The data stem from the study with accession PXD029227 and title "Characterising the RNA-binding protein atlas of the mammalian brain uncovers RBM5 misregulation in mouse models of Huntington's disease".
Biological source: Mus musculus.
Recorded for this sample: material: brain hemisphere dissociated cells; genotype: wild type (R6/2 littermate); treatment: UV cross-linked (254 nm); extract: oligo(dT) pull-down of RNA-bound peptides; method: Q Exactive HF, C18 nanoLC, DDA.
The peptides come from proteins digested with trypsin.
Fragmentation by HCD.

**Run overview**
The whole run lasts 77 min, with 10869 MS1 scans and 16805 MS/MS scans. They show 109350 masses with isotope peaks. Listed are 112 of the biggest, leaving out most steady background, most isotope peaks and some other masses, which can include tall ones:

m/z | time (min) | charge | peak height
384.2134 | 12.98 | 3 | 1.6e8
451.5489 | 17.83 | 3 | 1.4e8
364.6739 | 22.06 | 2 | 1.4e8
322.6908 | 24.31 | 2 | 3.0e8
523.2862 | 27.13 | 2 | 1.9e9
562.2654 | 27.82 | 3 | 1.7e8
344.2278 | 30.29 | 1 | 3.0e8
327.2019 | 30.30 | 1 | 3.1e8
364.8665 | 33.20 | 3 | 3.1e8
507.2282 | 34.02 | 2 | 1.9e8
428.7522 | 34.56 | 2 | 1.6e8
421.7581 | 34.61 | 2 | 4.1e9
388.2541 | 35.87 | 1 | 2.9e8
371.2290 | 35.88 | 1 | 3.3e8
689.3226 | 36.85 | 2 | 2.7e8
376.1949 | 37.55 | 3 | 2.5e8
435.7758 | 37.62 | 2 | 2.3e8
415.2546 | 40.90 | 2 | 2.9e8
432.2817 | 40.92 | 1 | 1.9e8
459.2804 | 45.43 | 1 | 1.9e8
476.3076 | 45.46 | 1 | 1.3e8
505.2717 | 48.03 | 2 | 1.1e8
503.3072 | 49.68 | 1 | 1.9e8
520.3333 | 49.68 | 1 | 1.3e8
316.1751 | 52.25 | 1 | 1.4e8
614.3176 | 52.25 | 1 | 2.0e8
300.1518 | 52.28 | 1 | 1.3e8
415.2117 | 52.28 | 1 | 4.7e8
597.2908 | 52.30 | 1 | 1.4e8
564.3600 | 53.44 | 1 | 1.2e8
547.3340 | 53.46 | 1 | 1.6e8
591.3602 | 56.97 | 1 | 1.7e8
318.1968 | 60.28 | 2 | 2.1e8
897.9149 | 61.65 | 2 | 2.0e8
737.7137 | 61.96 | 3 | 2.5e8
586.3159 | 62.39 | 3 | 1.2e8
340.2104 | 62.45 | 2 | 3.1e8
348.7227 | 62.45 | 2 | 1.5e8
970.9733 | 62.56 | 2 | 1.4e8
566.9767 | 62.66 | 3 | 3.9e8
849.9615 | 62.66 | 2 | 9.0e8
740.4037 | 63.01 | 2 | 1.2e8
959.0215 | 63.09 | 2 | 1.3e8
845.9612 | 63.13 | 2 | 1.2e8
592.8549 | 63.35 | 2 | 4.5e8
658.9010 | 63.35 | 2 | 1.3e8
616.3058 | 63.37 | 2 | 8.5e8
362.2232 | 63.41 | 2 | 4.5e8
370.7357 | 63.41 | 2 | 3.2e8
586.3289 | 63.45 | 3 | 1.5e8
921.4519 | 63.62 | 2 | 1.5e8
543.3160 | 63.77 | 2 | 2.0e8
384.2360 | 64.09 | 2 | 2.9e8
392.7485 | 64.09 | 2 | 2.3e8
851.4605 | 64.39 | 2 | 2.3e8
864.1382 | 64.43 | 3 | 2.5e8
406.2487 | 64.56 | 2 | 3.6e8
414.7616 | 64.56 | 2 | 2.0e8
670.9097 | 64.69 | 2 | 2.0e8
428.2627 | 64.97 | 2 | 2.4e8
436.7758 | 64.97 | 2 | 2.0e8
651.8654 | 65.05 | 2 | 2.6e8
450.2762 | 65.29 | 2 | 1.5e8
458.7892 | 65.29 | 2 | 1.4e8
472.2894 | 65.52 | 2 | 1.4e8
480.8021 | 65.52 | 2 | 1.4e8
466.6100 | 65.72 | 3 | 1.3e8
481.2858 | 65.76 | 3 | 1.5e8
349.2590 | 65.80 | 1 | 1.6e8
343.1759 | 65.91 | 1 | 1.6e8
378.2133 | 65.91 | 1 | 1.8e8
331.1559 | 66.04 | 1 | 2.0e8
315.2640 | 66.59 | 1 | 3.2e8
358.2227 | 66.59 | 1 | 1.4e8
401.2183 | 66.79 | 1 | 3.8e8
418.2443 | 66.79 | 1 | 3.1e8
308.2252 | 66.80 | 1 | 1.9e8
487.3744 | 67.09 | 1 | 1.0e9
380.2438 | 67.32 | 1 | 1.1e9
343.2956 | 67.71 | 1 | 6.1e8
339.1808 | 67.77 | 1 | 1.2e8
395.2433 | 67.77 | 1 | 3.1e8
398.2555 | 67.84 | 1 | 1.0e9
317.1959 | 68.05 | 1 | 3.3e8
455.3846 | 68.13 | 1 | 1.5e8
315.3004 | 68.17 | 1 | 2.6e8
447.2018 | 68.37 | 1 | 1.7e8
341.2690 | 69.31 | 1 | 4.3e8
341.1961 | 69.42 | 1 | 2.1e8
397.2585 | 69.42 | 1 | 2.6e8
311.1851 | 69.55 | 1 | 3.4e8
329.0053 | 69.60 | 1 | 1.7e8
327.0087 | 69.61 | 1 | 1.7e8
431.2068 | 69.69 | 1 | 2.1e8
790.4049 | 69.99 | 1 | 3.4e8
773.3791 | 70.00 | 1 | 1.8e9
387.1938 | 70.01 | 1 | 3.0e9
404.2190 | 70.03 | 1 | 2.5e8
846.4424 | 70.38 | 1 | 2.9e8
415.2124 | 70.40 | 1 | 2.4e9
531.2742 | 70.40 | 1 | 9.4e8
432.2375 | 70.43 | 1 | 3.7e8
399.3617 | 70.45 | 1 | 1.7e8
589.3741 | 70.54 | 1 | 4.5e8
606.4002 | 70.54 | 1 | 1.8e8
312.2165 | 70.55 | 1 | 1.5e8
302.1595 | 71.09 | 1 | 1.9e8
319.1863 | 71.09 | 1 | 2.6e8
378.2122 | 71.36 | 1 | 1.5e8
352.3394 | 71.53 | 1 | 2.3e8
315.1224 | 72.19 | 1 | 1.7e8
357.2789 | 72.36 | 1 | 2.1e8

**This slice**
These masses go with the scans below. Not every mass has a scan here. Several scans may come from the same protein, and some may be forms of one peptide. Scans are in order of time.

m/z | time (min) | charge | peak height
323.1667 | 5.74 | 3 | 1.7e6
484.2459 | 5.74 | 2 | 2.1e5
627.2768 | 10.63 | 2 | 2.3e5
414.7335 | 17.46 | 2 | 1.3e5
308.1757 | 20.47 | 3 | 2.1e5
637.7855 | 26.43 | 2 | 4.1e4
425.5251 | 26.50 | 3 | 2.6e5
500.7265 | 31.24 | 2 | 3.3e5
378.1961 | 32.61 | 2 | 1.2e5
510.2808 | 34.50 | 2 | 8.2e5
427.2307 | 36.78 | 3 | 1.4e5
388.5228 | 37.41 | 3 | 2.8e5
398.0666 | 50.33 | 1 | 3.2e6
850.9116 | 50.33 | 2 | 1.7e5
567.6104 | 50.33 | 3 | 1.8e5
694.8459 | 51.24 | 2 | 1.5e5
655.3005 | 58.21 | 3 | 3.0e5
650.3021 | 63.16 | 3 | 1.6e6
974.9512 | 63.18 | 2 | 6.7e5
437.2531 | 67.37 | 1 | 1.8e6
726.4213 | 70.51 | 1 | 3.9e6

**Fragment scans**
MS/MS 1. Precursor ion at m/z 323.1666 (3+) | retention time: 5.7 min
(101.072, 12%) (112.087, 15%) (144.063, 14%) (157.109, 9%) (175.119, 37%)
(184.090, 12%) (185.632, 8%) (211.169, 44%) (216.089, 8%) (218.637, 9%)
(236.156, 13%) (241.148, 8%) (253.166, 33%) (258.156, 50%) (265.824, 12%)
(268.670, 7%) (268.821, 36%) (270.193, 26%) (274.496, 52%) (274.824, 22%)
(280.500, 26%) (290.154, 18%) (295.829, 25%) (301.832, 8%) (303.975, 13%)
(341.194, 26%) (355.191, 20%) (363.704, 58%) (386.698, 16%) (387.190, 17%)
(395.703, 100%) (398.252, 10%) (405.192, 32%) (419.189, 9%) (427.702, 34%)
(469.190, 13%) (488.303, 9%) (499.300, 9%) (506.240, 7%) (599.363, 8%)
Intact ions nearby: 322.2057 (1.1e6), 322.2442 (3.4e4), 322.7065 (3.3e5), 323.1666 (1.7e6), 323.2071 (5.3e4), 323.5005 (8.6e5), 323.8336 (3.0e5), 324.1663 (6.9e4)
Top hit: IRQTM[+15.9949]M[+15.9949]R
Posterior probability: 0.99
Source protein: Purine-rich element-binding protein gamma (Purg, Q8R4E6)
Interpreted peaks: 101.072 = imm. Q | 112.087 = imm. R-NH3 | 157.109 = y1-H2O | 175.119 = y1 | 241.148 = b4-H2O++ | 253.166 = b2-NH3 | 258.156 = y2-CH4SO | 270.193 = b2 | 301.832 = precursor-CH4SO+++ | 395.703 = y6-CH4SO++ | 398.252 = b3 | 405.192 = y3-CH4SO | 419.189 = y6-NH3++ | 427.702 = y6++ | 469.190 = y3 | 499.300 = b4 | 506.240 = y4-CH4SO

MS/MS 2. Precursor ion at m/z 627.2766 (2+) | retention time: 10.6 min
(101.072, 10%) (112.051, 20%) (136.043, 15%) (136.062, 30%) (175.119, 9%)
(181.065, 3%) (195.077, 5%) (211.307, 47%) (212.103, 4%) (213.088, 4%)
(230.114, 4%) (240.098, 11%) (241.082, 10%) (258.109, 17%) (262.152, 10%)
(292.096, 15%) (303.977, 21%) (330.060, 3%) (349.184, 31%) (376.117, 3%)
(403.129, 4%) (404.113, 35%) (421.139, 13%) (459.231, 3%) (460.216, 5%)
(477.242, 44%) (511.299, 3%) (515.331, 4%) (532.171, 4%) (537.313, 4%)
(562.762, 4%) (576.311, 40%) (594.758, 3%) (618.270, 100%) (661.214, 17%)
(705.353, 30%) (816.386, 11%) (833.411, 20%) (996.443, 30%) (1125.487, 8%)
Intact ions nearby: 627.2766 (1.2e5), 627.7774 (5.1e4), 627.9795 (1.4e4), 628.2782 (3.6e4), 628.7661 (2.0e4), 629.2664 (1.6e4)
Top hit: QEM[+31.9898]QEVQSSR
Posterior probability: 0.90
Source protein: Heterogeneous nuclear ribonucleoproteins A2/B1 (Hnrnpa2b1, O88569)
Interpreted peaks: 101.072 = a1 | 175.119 = y1 | 230.114 = a2 | 240.098 = b2-H2O | 241.082 = b2-NH3 | 258.109 = b2 | 262.152 = y2 | 292.096 = internal M[+31.9898]Q | 349.184 = y3 | 403.129 = b3-H2O | 404.113 = b3-NH3 | 421.139 = b3 | 459.231 = y4-H2O | 460.216 = y4-NH3 | 477.242 = y4 | 532.171 = b4-NH3 | 576.311 = y5 | 618.270 = precursor-H2O++ | 661.214 = b5-NH3 | 705.353 = y6 | 816.386 = y7-NH3 | 833.411 = y7 | 996.443 = y8 | 1125.487 = y9

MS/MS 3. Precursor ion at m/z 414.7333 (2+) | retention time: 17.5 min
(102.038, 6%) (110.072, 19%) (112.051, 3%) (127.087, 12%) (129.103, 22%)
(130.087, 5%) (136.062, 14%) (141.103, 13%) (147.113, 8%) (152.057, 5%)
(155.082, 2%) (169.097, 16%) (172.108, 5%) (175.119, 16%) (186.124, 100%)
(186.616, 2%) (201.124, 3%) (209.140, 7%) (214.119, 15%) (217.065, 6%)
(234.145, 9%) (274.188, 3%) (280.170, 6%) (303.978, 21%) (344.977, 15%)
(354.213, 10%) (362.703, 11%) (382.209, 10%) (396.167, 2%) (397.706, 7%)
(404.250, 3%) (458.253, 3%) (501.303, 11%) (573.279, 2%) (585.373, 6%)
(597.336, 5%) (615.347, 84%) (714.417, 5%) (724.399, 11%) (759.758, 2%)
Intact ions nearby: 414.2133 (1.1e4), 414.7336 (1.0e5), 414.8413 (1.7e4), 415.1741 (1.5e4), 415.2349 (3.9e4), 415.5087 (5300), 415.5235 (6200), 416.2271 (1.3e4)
Top hit: NVGGPGLSK
Posterior probability: 0.99
Source protein: Purine-rich element-binding protein gamma (Purg, Q8R4E6)
Interpreted peaks: 127.087 = internal GP-CO | 129.103 = y1-H2O | 130.087 = y1-NH3 | 147.113 = y1 | 155.082 = internal GP | 186.124 = a2 | 201.124 = internal LS | 214.119 = b2 | 234.145 = y2 | 404.250 = y4 | 501.303 = y5 | 597.336 = y7-H2O | 615.347 = y7 | 714.417 = y8

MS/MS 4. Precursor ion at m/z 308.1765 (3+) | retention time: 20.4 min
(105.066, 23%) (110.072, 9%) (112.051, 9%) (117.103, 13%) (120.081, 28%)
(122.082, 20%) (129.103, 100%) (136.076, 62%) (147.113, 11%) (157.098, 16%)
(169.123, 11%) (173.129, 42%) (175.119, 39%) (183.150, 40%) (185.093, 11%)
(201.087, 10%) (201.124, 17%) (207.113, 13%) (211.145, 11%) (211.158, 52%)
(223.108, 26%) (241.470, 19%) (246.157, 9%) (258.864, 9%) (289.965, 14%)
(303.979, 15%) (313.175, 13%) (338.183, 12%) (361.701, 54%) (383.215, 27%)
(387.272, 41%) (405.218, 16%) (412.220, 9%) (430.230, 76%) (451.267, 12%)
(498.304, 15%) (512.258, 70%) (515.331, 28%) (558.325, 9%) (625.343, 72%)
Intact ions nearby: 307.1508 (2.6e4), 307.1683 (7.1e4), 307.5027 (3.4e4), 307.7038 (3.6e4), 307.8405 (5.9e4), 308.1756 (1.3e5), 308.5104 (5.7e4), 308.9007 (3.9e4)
Top hit: LSPLEHAR
Posterior probability: 0.99
Source protein: Rho GTPase-activating protein 44 (Arhgap44, Q5SSM3)
Interpreted peaks: 110.072 = imm. H | 173.129 = a2 | 175.119 = y1 | 201.124 = b2 | 241.470 = y6+++ | 246.157 = y2 | 313.175 = y5++ | 361.701 = y6++ | 383.215 = y3 | 405.218 = y7++ | 512.258 = y4 | 625.343 = y5

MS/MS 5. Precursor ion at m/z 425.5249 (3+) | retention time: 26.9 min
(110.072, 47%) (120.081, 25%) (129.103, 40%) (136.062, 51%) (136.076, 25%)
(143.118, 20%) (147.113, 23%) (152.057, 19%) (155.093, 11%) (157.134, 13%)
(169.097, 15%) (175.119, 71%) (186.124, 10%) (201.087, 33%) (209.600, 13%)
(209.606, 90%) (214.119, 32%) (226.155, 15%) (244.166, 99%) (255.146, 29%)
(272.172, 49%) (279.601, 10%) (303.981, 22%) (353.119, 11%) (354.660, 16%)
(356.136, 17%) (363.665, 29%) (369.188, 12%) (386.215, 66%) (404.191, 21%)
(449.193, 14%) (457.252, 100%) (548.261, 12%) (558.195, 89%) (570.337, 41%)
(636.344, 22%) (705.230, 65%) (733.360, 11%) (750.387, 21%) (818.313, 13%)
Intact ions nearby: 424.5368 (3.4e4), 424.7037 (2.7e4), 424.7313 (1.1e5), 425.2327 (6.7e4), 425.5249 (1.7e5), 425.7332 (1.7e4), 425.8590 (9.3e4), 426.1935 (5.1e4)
Top hit: HW[+31.9898]SDM[+15.9949]LANPR
Posterior probability: 0.90
Source protein: Synaptotagmin-1 (Syt1, P46096) (or a close relative)
Interpreted peaks: 110.072 = imm. H | 175.119 = y1 | 255.146 = y2-NH3 | 272.172 = y2 | 279.601 = b4++ | 353.119 = b5++ | 356.136 = b2 | 369.188 = y3-NH3 | 386.215 = y3 | 404.191 = precursor-CH4SO+++ | 457.252 = y4 | 558.195 = b4 | 570.337 = y5 | 705.230 = b5 | 818.313 = b6

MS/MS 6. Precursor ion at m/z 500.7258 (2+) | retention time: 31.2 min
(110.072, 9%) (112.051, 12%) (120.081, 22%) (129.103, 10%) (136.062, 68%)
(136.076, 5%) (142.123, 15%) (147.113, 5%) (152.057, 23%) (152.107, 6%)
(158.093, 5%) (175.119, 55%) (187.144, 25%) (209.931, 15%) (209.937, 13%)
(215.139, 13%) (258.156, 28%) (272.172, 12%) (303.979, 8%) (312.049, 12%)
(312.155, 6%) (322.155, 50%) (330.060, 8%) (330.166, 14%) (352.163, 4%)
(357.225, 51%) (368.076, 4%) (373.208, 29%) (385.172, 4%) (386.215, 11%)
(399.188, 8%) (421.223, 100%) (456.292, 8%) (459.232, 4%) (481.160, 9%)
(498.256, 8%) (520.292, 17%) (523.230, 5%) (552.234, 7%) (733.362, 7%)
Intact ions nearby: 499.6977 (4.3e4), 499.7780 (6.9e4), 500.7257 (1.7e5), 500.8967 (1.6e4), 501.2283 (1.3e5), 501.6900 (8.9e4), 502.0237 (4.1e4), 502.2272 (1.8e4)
Top hit: LTDC[+47.9847]VVM[+15.9949]R
Posterior probability: 0.90
Source protein: Heterogeneous nuclear ribonucleoproteins A2/B1 (Hnrnpa2b1, O88569) (or a close relative)
Interpreted peaks: 158.093 = y1-NH3 | 175.119 = y1 | 187.144 = a2 | 215.139 = b2 | 258.156 = y2-CH4SO | 312.155 = b3-H2O | 322.155 = y2 | 330.166 = b3 | 357.225 = y3-CH4SO | 368.076 = internal TDC[+47.9847] | 421.223 = y3 | 456.292 = y4-CH4SO | 481.160 = b4 | 520.292 = y4

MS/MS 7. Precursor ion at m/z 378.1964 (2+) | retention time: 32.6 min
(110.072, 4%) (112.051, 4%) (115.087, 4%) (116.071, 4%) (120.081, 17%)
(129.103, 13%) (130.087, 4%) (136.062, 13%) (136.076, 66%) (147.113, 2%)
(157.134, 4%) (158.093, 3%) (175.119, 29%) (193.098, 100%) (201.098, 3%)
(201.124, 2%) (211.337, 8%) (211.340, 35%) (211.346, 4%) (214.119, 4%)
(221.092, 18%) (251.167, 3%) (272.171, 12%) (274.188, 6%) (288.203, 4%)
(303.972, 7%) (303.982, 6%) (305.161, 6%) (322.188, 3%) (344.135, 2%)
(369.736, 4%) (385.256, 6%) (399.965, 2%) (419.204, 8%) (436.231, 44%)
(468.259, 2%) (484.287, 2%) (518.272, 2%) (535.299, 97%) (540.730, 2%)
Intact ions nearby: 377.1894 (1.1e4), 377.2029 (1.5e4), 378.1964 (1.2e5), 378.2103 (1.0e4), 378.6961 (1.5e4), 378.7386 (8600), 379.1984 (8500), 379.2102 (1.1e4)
Top hit: unidentified

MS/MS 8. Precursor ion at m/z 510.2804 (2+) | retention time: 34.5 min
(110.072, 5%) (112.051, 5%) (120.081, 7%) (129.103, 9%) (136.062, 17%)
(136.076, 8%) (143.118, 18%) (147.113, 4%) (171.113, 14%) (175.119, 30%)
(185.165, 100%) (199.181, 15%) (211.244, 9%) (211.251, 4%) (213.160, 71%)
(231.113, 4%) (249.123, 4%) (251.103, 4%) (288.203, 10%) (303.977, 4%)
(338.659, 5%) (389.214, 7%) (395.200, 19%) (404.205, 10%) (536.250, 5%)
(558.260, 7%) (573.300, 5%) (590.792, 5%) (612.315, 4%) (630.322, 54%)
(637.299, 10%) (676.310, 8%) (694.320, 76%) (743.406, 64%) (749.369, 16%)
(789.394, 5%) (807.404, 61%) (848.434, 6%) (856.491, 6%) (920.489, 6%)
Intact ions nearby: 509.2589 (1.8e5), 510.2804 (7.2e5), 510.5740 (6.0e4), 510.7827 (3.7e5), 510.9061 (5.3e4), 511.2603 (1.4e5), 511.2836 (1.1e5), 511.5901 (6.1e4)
Top hit: VLIGTM[+15.9949]VDR
Posterior probability: 0.99
Source protein: Argininosuccinate lyase (Asl, Q91YI0)
Interpreted peaks: 143.118 = internal IG-CO | 171.113 = internal IG | 175.119 = y1 | 185.165 = a2 | 213.160 = b2 | 338.659 = y6-H2O++ | 389.214 = y3 | 395.200 = y7-H2O++ | 404.205 = y7++ | 536.250 = y4 | 573.300 = y5-CH4SO | 630.322 = y6-CH4SO | 637.299 = y5 | 676.310 = y6-H2O | 694.320 = y6 | 743.406 = y7-CH4SO | 789.394 = y7-H2O | 807.404 = y7 | 856.491 = y8-CH4SO | 920.489 = y8

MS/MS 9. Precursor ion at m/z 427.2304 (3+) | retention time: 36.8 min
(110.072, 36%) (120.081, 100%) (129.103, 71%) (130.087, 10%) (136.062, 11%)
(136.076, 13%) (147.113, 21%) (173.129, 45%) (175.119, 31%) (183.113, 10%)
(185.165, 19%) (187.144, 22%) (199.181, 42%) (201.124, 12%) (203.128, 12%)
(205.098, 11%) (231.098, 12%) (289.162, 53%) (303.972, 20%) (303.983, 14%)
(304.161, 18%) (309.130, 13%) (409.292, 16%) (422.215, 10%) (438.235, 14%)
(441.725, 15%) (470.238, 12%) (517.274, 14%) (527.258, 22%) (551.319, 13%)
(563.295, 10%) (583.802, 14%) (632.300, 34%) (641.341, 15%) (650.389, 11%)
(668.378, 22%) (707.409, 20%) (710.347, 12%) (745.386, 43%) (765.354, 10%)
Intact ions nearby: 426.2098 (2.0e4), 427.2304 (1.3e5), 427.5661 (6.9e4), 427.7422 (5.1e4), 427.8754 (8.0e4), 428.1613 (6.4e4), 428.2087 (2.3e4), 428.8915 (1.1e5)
Top hit: IINGHLDLDNR
Posterior probability: 0.99
Source protein: E3 UFM1-protein ligase 1 (Ufl1, Q8CCJ3)
Interpreted peaks: 110.072 = imm. H | 175.119 = y1 | 199.181 = a2 | 289.162 = y2 | 309.130 = internal NGH | 422.215 = internal INGH | 441.725 = y7++ | 470.238 = y8++ | 517.274 = y4 | 527.258 = y9++ | 583.802 = y10++ | 632.300 = y5 | 745.386 = y6

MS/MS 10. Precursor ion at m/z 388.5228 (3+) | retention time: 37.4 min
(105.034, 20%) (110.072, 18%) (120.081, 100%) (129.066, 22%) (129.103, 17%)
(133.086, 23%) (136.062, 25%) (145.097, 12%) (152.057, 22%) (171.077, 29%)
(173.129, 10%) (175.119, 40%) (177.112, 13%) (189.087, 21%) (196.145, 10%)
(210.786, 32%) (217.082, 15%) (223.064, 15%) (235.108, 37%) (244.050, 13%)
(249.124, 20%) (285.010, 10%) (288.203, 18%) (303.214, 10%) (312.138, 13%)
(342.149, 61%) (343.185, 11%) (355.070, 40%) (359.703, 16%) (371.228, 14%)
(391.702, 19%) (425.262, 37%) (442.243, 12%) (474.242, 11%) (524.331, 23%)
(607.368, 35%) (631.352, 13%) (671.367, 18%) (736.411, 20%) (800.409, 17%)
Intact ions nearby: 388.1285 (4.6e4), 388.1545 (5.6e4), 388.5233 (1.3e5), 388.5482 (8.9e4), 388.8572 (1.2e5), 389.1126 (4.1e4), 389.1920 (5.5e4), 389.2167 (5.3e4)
Top hit: TDFEM[+15.9949]VHLR
Posterior probability: 0.99
Source protein: Rab3 GTPase-activating protein catalytic subunit (Rab3gap1, Q80UJ7)
Interpreted peaks: 110.072 = imm. H | 120.081 = imm. F | 175.119 = y1 | 189.087 = a2 | 217.082 = b2 | 288.203 = y2 | 391.702 = y6-H2O++ | 425.262 = y3 | 442.243 = y7-CH4SO++ | 474.242 = y7++ | 524.331 = y4 | 607.368 = y5-CH4SO | 671.367 = y5 | 736.411 = y6-CH4SO | 800.409 = y6

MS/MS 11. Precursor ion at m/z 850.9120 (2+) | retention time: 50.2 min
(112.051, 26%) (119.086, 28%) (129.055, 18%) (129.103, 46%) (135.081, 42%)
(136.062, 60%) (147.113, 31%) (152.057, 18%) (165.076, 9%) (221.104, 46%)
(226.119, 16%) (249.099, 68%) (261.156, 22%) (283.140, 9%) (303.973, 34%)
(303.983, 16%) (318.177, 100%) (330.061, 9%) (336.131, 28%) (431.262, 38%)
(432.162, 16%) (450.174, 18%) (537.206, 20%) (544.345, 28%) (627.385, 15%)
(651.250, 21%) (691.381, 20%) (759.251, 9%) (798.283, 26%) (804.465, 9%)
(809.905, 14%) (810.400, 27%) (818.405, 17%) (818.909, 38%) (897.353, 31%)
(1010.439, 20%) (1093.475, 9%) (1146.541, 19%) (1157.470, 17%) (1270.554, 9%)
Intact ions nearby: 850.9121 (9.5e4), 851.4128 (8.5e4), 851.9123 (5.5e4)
Top hit: [-17.0265]-QHSNSNM[+15.9949]VIM[+15.9949]LIGNK
Posterior probability: 0.99
Source protein: Ras-related protein Rab-2A (Rab2a, P53994)
Interpreted peaks: 129.103 = y1-H2O | 147.113 = y1 | 221.104 = a2 | 249.099 = b2 | 261.156 = y2 | 318.177 = y3 | 336.131 = b3 | 431.262 = y4 | 432.162 = b4-H2O | 450.174 = b4 | 537.206 = b5 | 544.345 = y5 | 627.385 = y6-CH4SO | 651.250 = b6 | 691.381 = y6 | 798.283 = b7 | 804.465 = y7 | 818.909 = precursor-CH4SO++ | 897.353 = b8 | 1010.439 = b9 | 1093.475 = b10-CH4SO | 1157.470 = b10 | 1270.554 = b11

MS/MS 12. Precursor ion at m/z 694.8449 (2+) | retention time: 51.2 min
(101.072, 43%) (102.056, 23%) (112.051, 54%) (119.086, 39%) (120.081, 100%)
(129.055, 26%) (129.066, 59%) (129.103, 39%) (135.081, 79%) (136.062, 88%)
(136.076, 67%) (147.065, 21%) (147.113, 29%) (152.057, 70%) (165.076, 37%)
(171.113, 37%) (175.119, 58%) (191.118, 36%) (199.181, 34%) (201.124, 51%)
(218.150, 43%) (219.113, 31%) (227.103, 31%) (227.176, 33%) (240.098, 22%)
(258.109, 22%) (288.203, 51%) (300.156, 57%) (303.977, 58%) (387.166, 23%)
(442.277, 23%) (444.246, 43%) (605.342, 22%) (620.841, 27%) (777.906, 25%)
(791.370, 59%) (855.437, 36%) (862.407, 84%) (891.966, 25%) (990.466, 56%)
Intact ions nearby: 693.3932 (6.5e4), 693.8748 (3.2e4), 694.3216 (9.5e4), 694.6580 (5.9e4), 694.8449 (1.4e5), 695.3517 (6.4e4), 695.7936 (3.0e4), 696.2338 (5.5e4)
Top hit: LGEVQAGW[+15.9949]EDLR
Posterior probability: 0.70
Source protein: Spectrin beta chain (Sptbn2, Q68FG2), if the peptide is right
Interpreted peaks: 101.072 = imm. Q | 102.056 = imm. E | 171.113 = b2 | 175.119 = y1 | 288.203 = y2 | 300.156 = b3 | 791.370 = y6 | 862.407 = y7 | 990.466 = y8

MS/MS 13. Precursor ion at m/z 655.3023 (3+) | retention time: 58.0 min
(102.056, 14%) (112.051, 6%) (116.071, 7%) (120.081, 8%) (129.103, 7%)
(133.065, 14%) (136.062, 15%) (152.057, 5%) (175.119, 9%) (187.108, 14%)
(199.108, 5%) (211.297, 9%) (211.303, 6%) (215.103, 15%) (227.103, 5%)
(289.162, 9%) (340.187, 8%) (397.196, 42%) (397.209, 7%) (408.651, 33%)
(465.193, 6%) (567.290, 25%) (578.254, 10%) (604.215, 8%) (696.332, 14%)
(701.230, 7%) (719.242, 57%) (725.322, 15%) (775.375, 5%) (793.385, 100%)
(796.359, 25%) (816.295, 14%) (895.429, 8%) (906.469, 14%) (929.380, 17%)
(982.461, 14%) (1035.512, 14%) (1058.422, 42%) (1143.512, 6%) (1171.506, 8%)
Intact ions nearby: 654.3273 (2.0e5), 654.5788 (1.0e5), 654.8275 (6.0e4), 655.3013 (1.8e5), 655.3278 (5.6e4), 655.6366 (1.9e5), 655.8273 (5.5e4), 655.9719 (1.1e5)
Top hit: RC[+57.0215]GDDDPLELPEGTSFR
Posterior probability: 0.99
Source protein: Purine-rich element-binding protein gamma (Purg, Q8R4E6)
Interpreted peaks: 102.056 = imm. E | 120.081 = imm. F | 175.119 = y1 | 199.108 = internal PE-CO | 227.103 = internal PE | 340.187 = internal PLE | 397.196 = y7++ | 397.209 = internal LPEG | 408.651 = b7++ | 465.193 = b8++ | 567.290 = y5 | 604.215 = b5 | 696.332 = y6 | 701.230 = b6-H2O | 719.242 = b6 | 775.375 = y7-H2O | 793.385 = y7 | 816.295 = b7 | 906.469 = y8 | 929.380 = b8 | 1035.512 = y9 | 1058.422 = b9 | 1143.512 = a10 | 1171.506 = b10

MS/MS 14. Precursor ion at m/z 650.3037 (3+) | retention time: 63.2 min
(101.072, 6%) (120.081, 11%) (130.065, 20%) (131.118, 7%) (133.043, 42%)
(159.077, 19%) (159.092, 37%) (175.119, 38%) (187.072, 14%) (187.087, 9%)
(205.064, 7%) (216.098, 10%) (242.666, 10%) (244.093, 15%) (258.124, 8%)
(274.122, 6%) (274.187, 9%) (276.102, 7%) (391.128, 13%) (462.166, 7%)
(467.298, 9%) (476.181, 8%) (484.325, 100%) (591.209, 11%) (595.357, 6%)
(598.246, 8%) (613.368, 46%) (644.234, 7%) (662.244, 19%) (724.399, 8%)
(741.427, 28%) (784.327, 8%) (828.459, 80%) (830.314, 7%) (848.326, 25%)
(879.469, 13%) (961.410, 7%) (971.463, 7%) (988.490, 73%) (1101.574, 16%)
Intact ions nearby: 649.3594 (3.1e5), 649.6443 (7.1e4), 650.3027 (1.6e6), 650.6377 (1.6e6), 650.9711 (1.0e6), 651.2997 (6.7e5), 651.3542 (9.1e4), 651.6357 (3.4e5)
Top hit: DAGM[+15.9949]AEAWLC[+57.0215]SQEPLVR
Posterior probability: 0.99
Source protein: Spectrin beta chain (Sptbn2, Q68FG2)
Interpreted peaks: 101.072 = imm. Q | 133.043 = imm. C(cam) | 159.077 = a2 | 159.092 = imm. W | 175.119 = y1 | 187.072 = b2 | 205.064 = internal GM[+15.9949] | 216.098 = a3 | 242.666 = y4++ | 244.093 = b3 | 258.124 = internal AW | 274.122 = internal LC[+57.0215] | 274.187 = y2 | 276.102 = internal AGM[+15.9949] | 391.128 = b4 | 462.166 = b5 | 467.298 = y4-NH3 | 484.325 = y4 | 591.209 = b6 | 595.357 = y5-H2O | 598.246 = b7-CH4SO | 613.368 = y5 | 644.234 = b7-H2O | 662.244 = b7 | 724.399 = y6-NH3 | 741.427 = y6 | 784.327 = b8-CH4SO | 828.459 = y7 | 830.314 = b8-H2O | 848.326 = b8 | 961.410 = b9 | 971.463 = y8-NH3 | 988.490 = y8 | 1101.574 = y9

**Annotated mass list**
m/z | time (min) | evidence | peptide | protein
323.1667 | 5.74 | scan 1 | IRQTM[+15.9949]M[+15.9949]R | Purg
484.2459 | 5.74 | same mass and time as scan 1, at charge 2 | IRQTM[+15.9949]M[+15.9949]R | Purg
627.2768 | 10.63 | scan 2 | QEM[+31.9898]QEVQSSR | Hnrnpa2b1
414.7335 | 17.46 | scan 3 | NVGGPGLSK | Purg
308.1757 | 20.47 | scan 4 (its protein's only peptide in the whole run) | LSPLEHAR | Arhgap44 (rests on one peptide)
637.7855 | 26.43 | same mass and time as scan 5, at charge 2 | HW[+31.9898]SDM[+15.9949]LANPR | Syt1 (or a close relative)
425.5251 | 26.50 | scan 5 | HW[+31.9898]SDM[+15.9949]LANPR | Syt1 (or a close relative)
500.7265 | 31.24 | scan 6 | LTDC[+47.9847]VVM[+15.9949]R | Hnrnpa2b1 (or a close relative)
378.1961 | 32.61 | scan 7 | not assigned | -
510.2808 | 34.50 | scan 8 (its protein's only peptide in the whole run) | VLIGTM[+15.9949]VDR | Asl (rests on one peptide)
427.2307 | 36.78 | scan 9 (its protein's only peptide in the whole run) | IINGHLDLDNR | Ufl1 (rests on one peptide)
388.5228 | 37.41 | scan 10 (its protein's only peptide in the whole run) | TDFEM[+15.9949]VHLR | Rab3gap1 (rests on one peptide)
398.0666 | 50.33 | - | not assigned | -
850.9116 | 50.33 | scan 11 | [-17.0265]-QHSNSNM[+15.9949]VIM[+15.9949]LIGNK | Rab2a
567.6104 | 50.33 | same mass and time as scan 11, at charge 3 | [-17.0265]-QHSNSNM[+15.9949]VIM[+15.9949]LIGNK | Rab2a
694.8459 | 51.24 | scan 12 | LGEVQAGW[+15.9949]EDLR (uncertain) | Sptbn2, if the peptide is right
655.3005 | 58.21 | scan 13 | RC[+57.0215]GDDDPLELPEGTSFR | Purg
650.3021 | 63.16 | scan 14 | DAGM[+15.9949]AEAWLC[+57.0215]SQEPLVR | Sptbn2
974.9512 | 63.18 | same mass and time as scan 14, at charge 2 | DAGM[+15.9949]AEAWLC[+57.0215]SQEPLVR | Sptbn2
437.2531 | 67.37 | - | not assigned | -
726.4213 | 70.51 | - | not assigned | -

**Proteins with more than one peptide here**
- Scans 1, 3 and 13: 3 peptides of Purine-rich element-binding protein gamma (Purg, Q8R4E6). These scans cover residues 22-30, 201-207 and 255-271 of its 350 residues.
- Scans 2 and 6: 2 peptides of Heterogeneous nuclear ribonucleoproteins A2/B1 (Hnrnpa2b1, O88569). These scans cover residues 47-54 and 191-200 of its 353 residues. 1 of the peptides could also come from a close relative.